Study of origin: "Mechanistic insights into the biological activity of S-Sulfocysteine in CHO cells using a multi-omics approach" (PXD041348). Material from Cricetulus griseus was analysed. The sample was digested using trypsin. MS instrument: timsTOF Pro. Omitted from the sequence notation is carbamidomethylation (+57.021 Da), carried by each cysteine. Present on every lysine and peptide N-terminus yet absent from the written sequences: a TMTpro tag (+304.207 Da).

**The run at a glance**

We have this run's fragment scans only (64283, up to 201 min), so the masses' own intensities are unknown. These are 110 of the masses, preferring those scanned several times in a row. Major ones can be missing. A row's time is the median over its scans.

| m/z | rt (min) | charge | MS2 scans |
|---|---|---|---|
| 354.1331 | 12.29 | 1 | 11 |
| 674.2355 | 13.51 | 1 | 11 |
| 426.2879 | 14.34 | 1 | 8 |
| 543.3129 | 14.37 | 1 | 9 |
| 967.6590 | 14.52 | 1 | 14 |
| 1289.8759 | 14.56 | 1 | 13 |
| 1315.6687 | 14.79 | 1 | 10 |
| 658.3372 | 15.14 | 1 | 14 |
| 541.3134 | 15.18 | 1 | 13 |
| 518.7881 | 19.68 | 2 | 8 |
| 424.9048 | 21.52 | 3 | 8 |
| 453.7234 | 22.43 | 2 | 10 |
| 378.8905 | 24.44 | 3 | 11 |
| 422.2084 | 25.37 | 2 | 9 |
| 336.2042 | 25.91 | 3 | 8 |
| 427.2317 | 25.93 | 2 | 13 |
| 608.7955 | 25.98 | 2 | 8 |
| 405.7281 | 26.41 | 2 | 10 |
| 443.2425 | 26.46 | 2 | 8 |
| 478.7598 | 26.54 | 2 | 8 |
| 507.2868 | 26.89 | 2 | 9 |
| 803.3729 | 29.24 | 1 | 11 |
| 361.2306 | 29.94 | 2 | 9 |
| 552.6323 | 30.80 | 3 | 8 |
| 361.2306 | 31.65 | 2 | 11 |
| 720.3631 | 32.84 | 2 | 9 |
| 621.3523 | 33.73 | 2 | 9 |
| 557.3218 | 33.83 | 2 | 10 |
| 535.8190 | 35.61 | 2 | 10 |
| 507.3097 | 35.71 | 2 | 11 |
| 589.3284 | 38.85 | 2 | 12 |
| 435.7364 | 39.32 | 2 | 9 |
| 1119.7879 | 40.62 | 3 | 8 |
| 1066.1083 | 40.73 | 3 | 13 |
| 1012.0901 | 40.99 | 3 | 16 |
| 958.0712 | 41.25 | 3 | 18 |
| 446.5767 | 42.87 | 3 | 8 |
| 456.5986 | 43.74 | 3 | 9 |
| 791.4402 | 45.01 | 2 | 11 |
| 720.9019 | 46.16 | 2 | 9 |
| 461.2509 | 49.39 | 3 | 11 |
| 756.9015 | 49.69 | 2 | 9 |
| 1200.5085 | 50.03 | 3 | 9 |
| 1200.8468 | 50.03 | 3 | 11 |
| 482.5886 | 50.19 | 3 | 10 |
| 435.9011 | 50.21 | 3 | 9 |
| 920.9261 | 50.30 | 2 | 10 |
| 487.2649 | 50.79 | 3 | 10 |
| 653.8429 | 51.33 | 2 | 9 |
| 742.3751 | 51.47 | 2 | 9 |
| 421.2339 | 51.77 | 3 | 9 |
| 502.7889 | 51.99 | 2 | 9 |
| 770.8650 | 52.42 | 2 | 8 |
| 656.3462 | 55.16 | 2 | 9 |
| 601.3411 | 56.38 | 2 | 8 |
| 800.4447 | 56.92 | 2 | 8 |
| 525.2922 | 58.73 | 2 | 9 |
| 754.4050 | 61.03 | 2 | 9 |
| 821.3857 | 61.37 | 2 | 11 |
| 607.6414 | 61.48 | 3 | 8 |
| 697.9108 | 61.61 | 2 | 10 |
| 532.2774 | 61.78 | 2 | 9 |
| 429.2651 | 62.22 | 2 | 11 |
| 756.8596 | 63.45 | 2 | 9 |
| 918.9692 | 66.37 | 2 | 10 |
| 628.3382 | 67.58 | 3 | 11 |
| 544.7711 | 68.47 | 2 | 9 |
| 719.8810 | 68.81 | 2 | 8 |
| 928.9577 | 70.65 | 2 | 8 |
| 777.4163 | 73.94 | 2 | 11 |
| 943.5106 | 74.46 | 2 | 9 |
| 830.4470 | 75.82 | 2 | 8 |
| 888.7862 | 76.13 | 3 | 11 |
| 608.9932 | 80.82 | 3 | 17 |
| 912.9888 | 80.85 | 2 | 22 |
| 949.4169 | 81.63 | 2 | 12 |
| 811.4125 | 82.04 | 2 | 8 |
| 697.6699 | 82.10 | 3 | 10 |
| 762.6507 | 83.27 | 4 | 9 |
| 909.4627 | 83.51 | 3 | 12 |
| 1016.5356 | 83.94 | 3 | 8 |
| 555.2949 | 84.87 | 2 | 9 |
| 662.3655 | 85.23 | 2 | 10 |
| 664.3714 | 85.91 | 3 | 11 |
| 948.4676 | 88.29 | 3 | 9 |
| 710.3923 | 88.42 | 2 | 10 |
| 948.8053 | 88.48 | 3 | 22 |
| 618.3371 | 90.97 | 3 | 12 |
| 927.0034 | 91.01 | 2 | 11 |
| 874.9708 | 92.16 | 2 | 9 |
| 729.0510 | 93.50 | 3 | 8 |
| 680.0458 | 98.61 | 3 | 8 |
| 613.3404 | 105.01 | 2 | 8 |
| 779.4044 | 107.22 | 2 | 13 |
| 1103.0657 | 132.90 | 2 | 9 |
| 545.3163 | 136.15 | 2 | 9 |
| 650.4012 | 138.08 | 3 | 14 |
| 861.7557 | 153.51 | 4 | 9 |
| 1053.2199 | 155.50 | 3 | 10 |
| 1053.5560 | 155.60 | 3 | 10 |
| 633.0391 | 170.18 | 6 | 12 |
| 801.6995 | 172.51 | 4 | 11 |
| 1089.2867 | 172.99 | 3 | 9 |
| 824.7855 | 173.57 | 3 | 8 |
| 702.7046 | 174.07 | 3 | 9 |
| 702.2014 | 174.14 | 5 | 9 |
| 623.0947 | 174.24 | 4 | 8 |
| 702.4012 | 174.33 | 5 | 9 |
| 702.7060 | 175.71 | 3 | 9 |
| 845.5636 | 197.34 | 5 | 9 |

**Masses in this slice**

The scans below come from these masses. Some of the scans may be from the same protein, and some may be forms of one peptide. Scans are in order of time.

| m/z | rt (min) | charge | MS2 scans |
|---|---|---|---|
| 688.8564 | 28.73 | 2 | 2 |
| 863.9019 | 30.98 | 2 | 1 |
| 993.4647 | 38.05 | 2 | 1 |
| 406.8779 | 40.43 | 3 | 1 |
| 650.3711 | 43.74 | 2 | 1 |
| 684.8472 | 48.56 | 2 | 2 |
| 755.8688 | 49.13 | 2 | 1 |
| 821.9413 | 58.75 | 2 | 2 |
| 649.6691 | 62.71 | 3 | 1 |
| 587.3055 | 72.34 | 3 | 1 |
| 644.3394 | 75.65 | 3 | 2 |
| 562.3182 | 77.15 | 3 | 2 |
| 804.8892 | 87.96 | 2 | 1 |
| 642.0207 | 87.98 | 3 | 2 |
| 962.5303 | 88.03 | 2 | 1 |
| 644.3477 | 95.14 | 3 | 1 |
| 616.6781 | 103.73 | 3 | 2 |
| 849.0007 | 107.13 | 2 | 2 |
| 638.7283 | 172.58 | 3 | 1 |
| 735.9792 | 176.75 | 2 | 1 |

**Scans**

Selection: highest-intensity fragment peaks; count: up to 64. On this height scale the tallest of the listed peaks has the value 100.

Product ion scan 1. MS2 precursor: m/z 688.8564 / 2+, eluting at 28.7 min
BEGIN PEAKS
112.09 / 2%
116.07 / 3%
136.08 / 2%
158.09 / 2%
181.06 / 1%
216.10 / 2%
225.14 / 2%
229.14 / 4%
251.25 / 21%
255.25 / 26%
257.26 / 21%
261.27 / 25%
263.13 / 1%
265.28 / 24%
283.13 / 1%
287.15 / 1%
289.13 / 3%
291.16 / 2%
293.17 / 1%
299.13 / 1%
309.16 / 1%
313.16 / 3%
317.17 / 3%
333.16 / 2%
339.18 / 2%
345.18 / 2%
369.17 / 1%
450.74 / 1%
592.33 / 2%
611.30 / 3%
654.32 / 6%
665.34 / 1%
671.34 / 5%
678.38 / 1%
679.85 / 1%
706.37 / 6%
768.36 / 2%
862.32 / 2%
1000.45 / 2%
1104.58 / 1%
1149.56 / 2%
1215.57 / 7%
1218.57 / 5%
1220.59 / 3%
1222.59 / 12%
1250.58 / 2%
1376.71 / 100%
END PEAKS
Best hit: SAENPPSGSAR
Match confidence: 0.60
Other possibilities: another sequence or form 0.40
From: Mortality factor 4-like protein 2 (Morf4l2, A0A061HV37), if the peptide is right
Peak labels:
Imm-R-17 112.09
y1-17 158.09
b3 592.33
y7-17 654.32
y7 671.34
a4 678.38
p-18^2 679.85
b4 706.37
y8-17 768.36
p 1376.71

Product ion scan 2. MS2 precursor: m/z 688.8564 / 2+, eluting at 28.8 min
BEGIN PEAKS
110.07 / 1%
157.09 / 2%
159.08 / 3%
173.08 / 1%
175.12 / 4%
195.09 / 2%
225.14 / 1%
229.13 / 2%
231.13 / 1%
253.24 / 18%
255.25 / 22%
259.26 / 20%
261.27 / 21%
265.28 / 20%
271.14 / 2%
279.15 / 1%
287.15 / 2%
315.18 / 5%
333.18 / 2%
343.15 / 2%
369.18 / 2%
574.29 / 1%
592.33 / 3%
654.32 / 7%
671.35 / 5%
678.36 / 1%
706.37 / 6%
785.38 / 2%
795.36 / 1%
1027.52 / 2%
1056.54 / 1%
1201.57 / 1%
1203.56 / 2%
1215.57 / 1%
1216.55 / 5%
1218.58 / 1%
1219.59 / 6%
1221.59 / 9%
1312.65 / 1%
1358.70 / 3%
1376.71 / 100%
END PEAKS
Best hit: SAENPPSGSAR
Match confidence: 0.90
From: Mortality factor 4-like protein 2 (Morf4l2, A0A061HV37)
Peak labels:
y1 175.12
y2-17 229.13
y3-18 315.18
y6 574.29
b3 592.33
y7-17 654.32
y7 671.35
b4 706.37
y8 785.38
p 1376.71

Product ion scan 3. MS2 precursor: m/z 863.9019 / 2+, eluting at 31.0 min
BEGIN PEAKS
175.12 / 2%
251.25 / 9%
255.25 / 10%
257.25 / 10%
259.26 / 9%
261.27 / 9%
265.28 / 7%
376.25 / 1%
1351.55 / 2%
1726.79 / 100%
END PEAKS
Best hit: APESQAGGSSSECR
Match confidence: 0.60
Other possibilities: another sequence or form 0.40
From: Nuclear pore complex protein Nup50 (Nup50, A0A3L7IAH2), if the peptide is right
Peak labels:
y1 175.12
b1 376.25
y13 1351.55
p 1726.79

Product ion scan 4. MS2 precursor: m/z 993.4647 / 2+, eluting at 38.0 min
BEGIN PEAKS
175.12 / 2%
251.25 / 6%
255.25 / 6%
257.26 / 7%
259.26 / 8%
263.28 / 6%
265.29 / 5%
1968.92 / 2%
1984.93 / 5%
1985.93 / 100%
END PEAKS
Best hit: QLENGGSSSSESQTDR
Match confidence: 0.60
Other possibilities: another sequence or form 0.40
From: Nuclear pore complex protein Nup50 (Nup50, A0A3L7IAH2), if the peptide is right
Peak labels:
y1 175.12
p 1985.93

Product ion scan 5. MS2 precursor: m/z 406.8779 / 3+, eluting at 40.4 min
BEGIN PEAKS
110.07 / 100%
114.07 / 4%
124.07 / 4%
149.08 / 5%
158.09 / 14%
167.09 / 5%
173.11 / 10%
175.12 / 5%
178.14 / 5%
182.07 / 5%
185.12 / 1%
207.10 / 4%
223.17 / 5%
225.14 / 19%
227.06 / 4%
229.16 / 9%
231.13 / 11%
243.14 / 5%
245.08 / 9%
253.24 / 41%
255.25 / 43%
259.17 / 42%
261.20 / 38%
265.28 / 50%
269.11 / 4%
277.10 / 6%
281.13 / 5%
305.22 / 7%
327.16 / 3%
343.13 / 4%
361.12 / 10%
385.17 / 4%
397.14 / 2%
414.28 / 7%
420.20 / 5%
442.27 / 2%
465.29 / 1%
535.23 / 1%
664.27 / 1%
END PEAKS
Best hit: HIEDGMGR
Match confidence: 0.99
From: Mitofusin-1 isoform X1 (Mfn1, A0A9J7F5F1)
Peak labels:
Imm-H 110.07
y1-17 158.09
y1 175.12
tag ion 305.22
int. DGMG 361.12
a1 414.28
y4 420.20
b1 442.27
y5 535.23
y6 664.27

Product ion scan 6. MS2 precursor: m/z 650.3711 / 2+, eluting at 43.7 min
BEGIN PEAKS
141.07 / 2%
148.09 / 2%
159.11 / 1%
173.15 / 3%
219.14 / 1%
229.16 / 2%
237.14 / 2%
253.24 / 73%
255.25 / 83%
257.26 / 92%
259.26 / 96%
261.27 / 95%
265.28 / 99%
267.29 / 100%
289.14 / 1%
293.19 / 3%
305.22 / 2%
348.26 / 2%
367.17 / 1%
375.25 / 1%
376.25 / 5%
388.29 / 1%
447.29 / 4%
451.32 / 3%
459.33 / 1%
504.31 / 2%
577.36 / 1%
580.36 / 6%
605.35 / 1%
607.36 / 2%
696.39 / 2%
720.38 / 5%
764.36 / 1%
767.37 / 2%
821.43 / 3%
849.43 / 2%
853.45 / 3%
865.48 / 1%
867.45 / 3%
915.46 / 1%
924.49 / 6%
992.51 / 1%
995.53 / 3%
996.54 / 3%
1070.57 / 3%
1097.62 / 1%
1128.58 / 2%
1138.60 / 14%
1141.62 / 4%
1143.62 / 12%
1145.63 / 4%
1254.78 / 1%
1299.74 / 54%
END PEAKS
Best hit: AAGTDEK
Match confidence: 0.90
From: Metal cation symporter ZIP14 (Slc39a14, A0A8C2MQ63)
Peak labels:
a1 348.26
b1 376.25
b2 447.29
y1 451.32
b3 504.31
a4 577.36
y2 580.36
b4 605.35
b5 720.38
a6 821.43
b6 849.43
y5 853.45
y6 924.49
p 1299.74

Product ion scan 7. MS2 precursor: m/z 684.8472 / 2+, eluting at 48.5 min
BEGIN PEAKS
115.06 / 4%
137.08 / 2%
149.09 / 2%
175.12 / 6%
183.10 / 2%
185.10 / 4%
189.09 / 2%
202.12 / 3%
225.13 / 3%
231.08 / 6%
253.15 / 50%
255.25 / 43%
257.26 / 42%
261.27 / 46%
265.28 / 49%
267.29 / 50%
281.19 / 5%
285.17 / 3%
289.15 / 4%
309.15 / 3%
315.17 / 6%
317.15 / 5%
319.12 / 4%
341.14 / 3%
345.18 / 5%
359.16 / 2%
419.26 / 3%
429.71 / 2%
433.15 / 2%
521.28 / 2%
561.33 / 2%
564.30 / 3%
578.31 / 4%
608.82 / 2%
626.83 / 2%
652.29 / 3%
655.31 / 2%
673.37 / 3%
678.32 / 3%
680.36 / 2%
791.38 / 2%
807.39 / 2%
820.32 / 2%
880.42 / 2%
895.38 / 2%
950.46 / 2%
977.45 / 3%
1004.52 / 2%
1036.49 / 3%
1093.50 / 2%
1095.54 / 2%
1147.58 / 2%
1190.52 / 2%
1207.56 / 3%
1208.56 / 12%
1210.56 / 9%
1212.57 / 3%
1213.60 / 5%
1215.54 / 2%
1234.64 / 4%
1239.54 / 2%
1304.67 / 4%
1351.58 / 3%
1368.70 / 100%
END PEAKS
Best hit: no confident match

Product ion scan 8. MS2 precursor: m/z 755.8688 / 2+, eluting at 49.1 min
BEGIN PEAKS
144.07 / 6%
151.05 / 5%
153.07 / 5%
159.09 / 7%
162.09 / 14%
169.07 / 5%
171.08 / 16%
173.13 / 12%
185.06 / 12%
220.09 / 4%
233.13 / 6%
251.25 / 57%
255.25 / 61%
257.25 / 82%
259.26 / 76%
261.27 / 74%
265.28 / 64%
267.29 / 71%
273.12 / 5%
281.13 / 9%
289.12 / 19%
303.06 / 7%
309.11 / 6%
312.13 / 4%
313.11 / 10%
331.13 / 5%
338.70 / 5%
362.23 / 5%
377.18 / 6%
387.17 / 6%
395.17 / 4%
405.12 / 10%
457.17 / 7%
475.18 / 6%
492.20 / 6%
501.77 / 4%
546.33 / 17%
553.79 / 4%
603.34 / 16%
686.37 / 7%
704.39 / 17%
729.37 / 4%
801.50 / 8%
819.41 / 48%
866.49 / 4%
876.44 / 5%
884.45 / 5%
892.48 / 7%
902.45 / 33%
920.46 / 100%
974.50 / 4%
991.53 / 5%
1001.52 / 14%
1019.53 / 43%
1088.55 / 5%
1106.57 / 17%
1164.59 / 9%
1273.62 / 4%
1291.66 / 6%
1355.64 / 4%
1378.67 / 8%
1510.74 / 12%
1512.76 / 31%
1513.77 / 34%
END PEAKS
Best hit: GPSGTDTVSGQSN
Match confidence: 0.99
From: Trinucleotide repeat-containing gene 6B protein isoform X1 (Tnrc6b, A0A9J7FHZ6)
Peak labels:
y2 220.09
int. SGQ 273.12
b1 362.23
y5-17 475.18
y5 492.20
b3 546.33
b4 603.34
b5 704.39
b6 819.41
b7-18 902.45
b7 920.46
a8 991.53
b8-18 1001.52
b8 1019.53
b9-18 1088.55
b9 1106.57
b11-18 1273.62
b12 1378.67
p 1510.74

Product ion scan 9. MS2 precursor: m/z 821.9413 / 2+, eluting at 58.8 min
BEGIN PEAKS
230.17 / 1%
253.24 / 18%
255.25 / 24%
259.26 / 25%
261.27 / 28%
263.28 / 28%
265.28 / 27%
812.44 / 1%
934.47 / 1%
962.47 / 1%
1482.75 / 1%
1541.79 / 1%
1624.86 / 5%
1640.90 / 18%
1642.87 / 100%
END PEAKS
Best hit: DQEEGVTEK
Match confidence: 0.60
Other possibilities: another sequence or form 0.40
From: Metal cation symporter ZIP14 (Slc39a14, A0A8C2MQ63), if the peptide is right
Peak labels:
a6 934.47
b6 962.47
p 1642.87

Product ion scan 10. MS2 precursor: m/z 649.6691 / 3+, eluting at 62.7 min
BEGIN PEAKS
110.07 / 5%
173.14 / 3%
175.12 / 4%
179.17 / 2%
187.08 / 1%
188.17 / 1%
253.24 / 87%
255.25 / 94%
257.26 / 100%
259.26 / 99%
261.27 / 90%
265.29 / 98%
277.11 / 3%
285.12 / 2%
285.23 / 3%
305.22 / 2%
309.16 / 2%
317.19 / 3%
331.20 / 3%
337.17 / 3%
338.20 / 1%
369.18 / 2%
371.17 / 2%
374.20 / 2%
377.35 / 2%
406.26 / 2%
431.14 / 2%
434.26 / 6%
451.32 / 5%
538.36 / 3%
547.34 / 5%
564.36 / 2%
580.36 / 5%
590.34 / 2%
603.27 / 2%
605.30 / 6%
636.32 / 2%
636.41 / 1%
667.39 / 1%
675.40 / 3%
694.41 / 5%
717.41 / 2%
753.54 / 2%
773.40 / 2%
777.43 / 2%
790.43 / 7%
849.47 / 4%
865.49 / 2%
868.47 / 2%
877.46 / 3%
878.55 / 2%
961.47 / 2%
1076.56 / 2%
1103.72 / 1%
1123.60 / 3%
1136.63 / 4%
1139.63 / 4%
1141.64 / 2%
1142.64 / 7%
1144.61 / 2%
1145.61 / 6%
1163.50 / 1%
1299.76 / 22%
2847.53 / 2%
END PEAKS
Best hit: ELQDSTQM[Oxidation]NEK
Match confidence: 0.90
From: Cullin-2 (Cul2, G3HT32)
Peak labels:
tag ion 305.22
a1 406.26
b1 434.26
y1 451.32
b2 547.34
y2 580.36
b3 675.40
y3 694.41
b4-17 773.40
b4 790.43
a5 849.47
b5 877.46
b6-17 961.47

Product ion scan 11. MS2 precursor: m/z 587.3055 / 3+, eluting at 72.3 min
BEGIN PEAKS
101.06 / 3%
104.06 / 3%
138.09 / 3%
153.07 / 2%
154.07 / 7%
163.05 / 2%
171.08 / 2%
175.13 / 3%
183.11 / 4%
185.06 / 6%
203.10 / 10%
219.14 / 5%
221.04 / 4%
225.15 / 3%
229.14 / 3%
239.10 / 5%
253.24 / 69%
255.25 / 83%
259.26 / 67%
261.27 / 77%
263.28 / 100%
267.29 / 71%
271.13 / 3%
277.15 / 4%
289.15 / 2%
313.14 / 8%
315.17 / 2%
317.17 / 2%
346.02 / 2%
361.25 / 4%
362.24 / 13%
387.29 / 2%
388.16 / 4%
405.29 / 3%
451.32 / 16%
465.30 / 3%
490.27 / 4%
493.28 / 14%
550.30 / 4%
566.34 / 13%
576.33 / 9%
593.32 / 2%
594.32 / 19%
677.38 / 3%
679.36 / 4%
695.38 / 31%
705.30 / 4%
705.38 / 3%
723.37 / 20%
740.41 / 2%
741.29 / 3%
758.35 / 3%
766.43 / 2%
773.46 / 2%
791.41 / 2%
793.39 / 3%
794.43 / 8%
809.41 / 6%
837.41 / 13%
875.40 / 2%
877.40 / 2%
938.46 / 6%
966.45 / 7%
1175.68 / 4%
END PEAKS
Best hit: GMTENEVEDK
Match confidence: 0.99
From: Cullin-2 (Cul2, G3HT32)
Peak labels:
b1 362.24
y1 451.32
b2 493.28
y2 566.34
b3 594.32
y3-18 677.38
y3 695.38
b4 723.37
b5 837.41
a6 938.46
b6 966.45

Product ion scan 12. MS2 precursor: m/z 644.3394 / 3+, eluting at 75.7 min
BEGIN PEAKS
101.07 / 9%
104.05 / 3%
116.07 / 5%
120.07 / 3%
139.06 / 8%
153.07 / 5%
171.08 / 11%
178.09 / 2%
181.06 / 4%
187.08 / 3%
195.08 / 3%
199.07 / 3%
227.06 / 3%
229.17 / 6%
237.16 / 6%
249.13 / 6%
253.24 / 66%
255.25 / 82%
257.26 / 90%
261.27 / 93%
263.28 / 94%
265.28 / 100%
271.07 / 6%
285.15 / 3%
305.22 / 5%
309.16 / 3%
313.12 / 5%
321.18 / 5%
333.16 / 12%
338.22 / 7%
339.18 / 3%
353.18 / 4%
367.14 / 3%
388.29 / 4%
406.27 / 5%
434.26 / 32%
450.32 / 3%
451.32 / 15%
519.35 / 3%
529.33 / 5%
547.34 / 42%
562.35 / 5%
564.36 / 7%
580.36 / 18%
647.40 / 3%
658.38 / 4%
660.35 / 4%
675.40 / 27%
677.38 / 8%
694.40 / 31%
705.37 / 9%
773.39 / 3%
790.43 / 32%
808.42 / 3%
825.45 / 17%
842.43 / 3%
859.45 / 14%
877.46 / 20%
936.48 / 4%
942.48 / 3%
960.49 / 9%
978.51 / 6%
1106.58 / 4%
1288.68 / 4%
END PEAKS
Relative to scan 10, the neutral mass is about 15.99 Da lighter. The peaks in common include scan 10's b1, b2, b3, b4, b5, y1, y2 and y3.
Best hit: ELQDSTQMNEK
Match confidence: 0.99
From: Cullin-2 (Cul2, G3HT32)
Peak labels:
Imm-M 104.05
tag ion 305.22
a1 406.27
b1 434.26
y1 451.32
a2 519.35
b2-18 529.33
b2 547.34
y2-18 562.35
y2 580.36
a3 647.40
b3 675.40
y3-17 677.38
y3 694.40
b4 790.43
y4-17 808.42
y4 825.45
b5-18 859.45
b5 877.46
y5-17 936.48
b6-18 960.49
b6 978.51
b7 1106.58

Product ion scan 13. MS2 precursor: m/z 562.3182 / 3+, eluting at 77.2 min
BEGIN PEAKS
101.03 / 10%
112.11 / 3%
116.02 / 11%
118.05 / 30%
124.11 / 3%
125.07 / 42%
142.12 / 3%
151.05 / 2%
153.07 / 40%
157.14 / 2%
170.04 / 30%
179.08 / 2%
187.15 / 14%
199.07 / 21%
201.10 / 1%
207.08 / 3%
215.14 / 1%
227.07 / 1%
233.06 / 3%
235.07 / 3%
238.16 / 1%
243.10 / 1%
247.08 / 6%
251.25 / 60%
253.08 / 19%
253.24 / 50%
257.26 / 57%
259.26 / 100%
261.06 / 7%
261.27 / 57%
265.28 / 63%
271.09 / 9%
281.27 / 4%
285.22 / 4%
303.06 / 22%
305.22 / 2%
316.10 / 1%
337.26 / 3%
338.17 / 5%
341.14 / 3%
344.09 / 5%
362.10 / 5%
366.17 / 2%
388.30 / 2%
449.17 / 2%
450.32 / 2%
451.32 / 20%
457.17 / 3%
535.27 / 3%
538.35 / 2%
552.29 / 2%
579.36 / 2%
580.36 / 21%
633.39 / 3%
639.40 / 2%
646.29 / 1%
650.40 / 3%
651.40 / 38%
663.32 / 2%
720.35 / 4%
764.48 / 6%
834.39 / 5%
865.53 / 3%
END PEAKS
Best hit: DDQGNVLTSK
Match confidence: 0.90
From: Aldose reductase-related protein 2 (AKR1B8, O08782)
Peak labels:
tag ion 305.22
y1 451.32
b2 535.27
y2 538.35
y3 639.40
b3 663.32
b4 720.35
b5 834.39

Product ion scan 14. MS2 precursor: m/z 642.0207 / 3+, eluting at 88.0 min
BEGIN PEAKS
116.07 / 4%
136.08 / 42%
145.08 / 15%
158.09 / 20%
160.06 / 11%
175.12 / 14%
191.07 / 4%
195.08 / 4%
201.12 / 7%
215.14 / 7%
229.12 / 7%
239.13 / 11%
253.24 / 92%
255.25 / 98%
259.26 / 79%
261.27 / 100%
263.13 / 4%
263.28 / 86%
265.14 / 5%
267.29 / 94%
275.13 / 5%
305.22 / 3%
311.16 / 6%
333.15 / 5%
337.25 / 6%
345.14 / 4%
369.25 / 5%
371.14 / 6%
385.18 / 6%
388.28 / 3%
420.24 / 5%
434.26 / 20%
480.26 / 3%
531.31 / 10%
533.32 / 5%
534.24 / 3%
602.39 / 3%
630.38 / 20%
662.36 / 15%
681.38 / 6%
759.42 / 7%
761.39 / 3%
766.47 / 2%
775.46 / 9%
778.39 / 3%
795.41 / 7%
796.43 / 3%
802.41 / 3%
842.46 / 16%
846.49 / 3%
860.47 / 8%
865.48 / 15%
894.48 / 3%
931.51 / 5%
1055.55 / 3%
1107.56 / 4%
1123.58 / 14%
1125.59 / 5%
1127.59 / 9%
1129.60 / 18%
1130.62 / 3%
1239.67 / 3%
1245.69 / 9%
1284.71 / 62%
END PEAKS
Best hit: EPVETAVVNDDK
Match confidence: 0.90
From: Anamorsin (Ciapin1, G3HIL4)
Peak labels:
b1 434.26
b2 531.31
a3 602.39
b3 630.38
y3 681.38
b4 759.42
y4-17 778.39
y4 795.41
b5-18 842.46
b5 860.47
y5 894.48
b6 931.51

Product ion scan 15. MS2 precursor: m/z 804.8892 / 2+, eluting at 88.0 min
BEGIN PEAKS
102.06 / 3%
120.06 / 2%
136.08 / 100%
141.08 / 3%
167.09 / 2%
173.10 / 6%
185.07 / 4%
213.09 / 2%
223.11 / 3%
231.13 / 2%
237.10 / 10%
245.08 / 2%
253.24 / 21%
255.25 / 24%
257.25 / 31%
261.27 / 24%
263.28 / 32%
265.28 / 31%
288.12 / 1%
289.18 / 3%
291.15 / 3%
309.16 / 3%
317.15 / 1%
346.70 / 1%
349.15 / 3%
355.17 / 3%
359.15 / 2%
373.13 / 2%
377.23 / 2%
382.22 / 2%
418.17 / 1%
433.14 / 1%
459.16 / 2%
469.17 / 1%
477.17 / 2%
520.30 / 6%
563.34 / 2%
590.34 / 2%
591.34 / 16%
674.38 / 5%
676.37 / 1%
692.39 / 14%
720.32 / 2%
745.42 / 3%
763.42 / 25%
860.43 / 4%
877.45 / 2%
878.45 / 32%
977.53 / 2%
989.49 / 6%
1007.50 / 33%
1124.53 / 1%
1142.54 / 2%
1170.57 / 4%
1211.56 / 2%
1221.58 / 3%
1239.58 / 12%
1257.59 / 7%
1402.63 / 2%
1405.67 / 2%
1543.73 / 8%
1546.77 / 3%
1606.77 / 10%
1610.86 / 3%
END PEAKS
Best hit: SQATADEYSYVA
Match confidence: 0.99
From: Cullin-2 (Cul2, G3HT32)
Peak labels:
Imm-E 102.06
Imm-Y 136.08
int. TAD 288.12
int. ATAD 359.15
b2 520.30
a3 563.34
b3 591.34
b4-18 674.38
b4 692.39
b5-18 745.42
b5 763.42
b6-18 860.43
b6 878.45
b7-18 989.49
b7 1007.50
b8 1170.57
b9-18 1239.58
b9 1257.59
b10-18 1402.63

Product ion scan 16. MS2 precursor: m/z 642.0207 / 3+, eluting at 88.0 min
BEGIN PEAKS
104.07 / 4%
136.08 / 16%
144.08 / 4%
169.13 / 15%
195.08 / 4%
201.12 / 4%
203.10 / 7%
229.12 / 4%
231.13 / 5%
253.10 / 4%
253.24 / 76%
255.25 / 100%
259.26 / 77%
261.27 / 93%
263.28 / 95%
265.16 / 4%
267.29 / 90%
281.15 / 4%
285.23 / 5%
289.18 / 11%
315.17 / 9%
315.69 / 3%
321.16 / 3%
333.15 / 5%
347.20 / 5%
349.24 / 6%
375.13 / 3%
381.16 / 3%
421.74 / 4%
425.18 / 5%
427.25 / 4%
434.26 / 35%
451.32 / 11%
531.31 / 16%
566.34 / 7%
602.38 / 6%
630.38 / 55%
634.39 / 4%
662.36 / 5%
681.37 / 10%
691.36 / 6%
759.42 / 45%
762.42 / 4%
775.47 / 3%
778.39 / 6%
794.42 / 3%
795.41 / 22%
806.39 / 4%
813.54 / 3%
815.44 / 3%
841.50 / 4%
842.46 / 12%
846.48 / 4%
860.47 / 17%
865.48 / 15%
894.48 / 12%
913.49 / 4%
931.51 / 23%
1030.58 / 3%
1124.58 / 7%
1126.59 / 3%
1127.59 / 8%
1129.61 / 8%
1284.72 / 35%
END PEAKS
Same precursor as scan 14 and at about the same time. Recurring here: that scan's b2, b3, b4, b5, b6, y3, y4 and y5.
Best hit: EPVETAVVNDDK
Match confidence: 0.99
From: Anamorsin (Ciapin1, G3HIL4)
Peak labels:
b1 434.26
y1 451.32
b2 531.31
y2 566.34
a3 602.38
b3 630.38
y3 681.37
b4 759.42
y4-17 778.39
y4 795.41
b5-18 842.46
b5 860.47
y5 894.48
b6-18 913.49
b6 931.51
b7 1030.58

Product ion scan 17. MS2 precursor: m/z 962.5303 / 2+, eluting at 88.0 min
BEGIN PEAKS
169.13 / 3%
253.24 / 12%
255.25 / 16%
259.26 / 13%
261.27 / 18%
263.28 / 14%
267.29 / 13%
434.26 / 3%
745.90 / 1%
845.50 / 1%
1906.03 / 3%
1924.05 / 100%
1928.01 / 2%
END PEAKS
Best hit: EPVETAVVNDDK
Match confidence: 0.60
Other possibilities: another sequence or form 0.40
From: Anamorsin (Ciapin1, G3HIL4), if the peptide is right
Peak labels:
b1 434.26
y11^2 745.90
p 1924.05

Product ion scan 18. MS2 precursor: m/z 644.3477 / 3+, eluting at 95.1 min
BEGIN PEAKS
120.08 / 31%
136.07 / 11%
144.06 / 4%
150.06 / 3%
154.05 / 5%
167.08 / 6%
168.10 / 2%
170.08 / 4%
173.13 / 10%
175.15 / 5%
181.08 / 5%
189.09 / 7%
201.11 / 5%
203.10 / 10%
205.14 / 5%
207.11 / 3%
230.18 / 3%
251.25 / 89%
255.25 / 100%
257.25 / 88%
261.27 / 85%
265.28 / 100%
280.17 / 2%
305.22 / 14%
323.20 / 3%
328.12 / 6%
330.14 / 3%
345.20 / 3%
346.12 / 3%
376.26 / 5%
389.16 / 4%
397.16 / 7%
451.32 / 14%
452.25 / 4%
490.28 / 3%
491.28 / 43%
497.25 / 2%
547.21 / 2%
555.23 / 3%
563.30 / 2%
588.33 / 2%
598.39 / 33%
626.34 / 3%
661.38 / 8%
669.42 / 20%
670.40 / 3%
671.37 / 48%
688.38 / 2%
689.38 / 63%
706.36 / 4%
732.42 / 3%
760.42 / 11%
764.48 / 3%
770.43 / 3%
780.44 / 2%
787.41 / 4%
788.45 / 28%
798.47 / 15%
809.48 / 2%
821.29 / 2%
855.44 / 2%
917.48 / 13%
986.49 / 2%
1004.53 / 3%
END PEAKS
Best hit: ADPTVESEEAFK
Match confidence: 0.99
From: Mortality factor 4-like protein 2 (Morf4l2, A0A061HV37)
Peak labels:
Imm-F 120.08
int. ESE 346.12
b1 376.26
y1 451.32
b2 491.28
b3 588.33
y2 598.39
a4 661.38
y3 669.42
b4-18 671.37
b4 689.38
b5-18 770.43
b5 788.45
y4 798.47
b6 917.48
b7 1004.53

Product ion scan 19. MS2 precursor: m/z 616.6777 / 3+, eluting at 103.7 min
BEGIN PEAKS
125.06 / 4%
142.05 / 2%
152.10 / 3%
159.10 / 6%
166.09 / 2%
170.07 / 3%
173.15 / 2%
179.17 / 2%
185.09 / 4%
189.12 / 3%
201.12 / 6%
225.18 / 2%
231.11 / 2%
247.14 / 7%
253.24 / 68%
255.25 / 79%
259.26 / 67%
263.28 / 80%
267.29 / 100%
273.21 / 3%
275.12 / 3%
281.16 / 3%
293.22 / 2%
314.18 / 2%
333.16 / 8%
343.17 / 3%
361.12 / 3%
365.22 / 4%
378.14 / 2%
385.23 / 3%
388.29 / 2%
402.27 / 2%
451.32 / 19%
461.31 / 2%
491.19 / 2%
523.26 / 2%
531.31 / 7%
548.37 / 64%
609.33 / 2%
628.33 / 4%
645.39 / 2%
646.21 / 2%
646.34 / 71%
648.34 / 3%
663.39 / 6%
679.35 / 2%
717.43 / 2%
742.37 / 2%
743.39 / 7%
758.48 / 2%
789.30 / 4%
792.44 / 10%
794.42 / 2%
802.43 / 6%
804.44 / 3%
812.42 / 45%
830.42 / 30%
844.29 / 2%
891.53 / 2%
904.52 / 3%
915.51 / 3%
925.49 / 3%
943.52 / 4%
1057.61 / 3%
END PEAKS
Best hit: PEDPSLLEDPK
Match confidence: 0.99
From: Aldose reductase-related protein 2 (AKR1B8, O08782)
Peak labels:
b1 402.27
y1 451.32
b2 531.31
y2 548.37
b3-18 628.33
y3-18 645.39
b3 646.34
y3 663.39
b4 743.39
y4 792.44
a5 802.43
b5-18 812.42
b5 830.42
a6 915.51
b6-18 925.49
b6 943.52

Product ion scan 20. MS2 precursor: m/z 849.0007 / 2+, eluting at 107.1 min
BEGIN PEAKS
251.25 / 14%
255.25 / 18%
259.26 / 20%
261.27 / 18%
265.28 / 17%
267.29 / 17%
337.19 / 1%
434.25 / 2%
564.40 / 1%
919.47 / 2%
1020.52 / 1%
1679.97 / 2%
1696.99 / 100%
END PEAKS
Best hit: ELAEGDTILK
Match confidence: 0.90
From: ATP synthase F(0) complex subunit e, mitochondrial (Atp5me, G3HED9)
Peak labels:
b1 434.25
y2 564.40
b6 919.47
b7 1020.52
p 1696.99

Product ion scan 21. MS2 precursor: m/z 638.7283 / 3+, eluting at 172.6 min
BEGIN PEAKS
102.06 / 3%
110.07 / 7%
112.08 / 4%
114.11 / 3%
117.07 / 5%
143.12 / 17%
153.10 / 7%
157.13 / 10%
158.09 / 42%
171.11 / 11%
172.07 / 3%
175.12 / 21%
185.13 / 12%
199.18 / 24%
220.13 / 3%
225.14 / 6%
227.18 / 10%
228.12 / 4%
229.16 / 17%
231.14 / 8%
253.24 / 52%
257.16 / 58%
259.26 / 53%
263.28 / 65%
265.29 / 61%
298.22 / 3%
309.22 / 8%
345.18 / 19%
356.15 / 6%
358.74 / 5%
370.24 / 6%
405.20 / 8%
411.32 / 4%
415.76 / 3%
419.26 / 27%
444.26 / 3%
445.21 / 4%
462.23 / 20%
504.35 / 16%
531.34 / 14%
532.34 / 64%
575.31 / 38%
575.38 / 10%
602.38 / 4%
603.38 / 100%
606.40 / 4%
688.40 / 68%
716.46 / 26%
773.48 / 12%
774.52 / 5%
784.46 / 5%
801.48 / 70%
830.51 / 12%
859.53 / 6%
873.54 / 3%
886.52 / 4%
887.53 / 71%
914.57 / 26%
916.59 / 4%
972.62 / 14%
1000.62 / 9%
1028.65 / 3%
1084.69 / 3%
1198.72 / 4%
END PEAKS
Best hit: NLALGGGLLLLLAESR
Match confidence: 0.99
From: Surfeit locus protein 4 (Surf4, A0A8C2N094)
Peak labels:
y1-17 158.09
int. GGG 172.07
y1 175.12
int. LL-28 199.18
int. LL 227.18
b1 419.26
y4-17 445.21
y4 462.23
a2 504.35
b2 532.34
y5 575.31
a3 575.38
b3 603.38
y6 688.40
b4 716.46
b5 773.48
y7-17 784.46
y7 801.48
b6 830.51
a7 859.53
b7 887.53
y8 914.57
a8 972.62
b8 1000.62
y10 1084.69
y12 1198.72

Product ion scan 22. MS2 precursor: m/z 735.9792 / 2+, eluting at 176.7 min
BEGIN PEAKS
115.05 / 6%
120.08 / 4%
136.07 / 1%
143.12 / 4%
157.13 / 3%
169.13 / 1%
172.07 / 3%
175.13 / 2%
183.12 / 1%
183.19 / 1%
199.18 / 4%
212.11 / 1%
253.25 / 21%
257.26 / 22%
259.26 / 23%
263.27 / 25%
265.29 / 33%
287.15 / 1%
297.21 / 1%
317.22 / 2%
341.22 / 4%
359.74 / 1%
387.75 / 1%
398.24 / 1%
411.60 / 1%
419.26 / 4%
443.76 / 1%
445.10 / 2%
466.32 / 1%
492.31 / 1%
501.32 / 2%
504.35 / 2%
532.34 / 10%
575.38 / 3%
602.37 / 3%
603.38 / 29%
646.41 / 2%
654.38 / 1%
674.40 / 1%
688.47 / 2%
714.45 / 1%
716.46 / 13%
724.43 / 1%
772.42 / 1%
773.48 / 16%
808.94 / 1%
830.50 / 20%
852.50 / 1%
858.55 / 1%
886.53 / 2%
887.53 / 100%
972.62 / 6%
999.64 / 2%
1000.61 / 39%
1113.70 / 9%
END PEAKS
Compared with scan 21, this peptide measures about 443.22 Da lighter. Shared peaks include that scan's b1, b2, b3, b4, b5, b6, b7 and b8.
Best hit: NLALGGGLLLLL
Match confidence: 0.99
From: Surfeit locus protein 4 (Surf4, A0A8C2N094)
Peak labels:
int. GGG 172.07
int. GGLL 341.22
b1 419.26
a2 504.35
b2 532.34
a3 575.38
b3 603.38
a4 688.47
b4 716.46
b5 773.48
b6 830.50
b7 887.53
a8 972.62
b8 1000.61
b9 1113.70

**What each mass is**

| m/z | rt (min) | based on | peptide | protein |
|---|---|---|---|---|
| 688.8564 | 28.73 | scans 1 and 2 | SAENPPSGSAR | Morf4l2 |
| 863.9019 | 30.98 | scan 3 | APESQAGGSSSECR (uncertain) | Nup50, if the peptide is right |
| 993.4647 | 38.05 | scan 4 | QLENGGSSSSESQTDR (uncertain) | Nup50, if the peptide is right |
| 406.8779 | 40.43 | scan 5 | HIEDGMGR | Mfn1 |
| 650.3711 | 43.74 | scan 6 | AAGTDEK | Slc39a14 |
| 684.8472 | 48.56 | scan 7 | unknown | - |
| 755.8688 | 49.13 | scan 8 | GPSGTDTVSGQSN | Tnrc6b |
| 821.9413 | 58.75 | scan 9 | DQEEGVTEK (uncertain) | Slc39a14, if the peptide is right |
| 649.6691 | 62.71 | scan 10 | ELQDSTQM[Oxidation]NEK | Cul2 |
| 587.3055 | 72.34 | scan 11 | GMTENEVEDK | Cul2 |
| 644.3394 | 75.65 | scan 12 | ELQDSTQMNEK | Cul2 |
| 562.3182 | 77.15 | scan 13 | DDQGNVLTSK | AKR1B8 |
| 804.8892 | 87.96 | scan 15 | SQATADEYSYVA | Cul2 |
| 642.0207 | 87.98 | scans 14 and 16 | EPVETAVVNDDK | Ciapin1 |
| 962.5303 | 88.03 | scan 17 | EPVETAVVNDDK (uncertain) | Ciapin1, if the peptide is right |
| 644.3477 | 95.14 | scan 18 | ADPTVESEEAFK | Morf4l2 |
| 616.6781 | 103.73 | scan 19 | PEDPSLLEDPK | AKR1B8 |
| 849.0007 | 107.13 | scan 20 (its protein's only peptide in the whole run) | ELAEGDTILK | Atp5me (rests on one peptide) |
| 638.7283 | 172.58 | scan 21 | NLALGGGLLLLLAESR | Surf4 |
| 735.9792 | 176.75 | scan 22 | NLALGGGLLLLL | Surf4 |

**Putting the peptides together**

- Scans 2 and 18: 2 peptides of Mortality factor 4-like protein 2 (Morf4l2, A0A061HV37). These scans cover residues 63-73 and 105-116 of its 288 residues. Scan 1 may belong here too.
- Scans 10, 11, 12 and 15: 3 peptides of Cullin-2 (Cul2, G3HT32). These scans cover residues 405-414, 598-608 and 734-745 of its 745 residues.
- Scans 13 and 19: 2 peptides of Aldose reductase-related protein 2 (AKR1B8, O08782). These scans cover residues 126-135 and 223-233 of its 316 residues.
- Scans 21 and 22: 2 peptides of Surfeit locus protein 4 (Surf4, A0A8C2N094). These scans cover residues 120-135 of its 269 residues.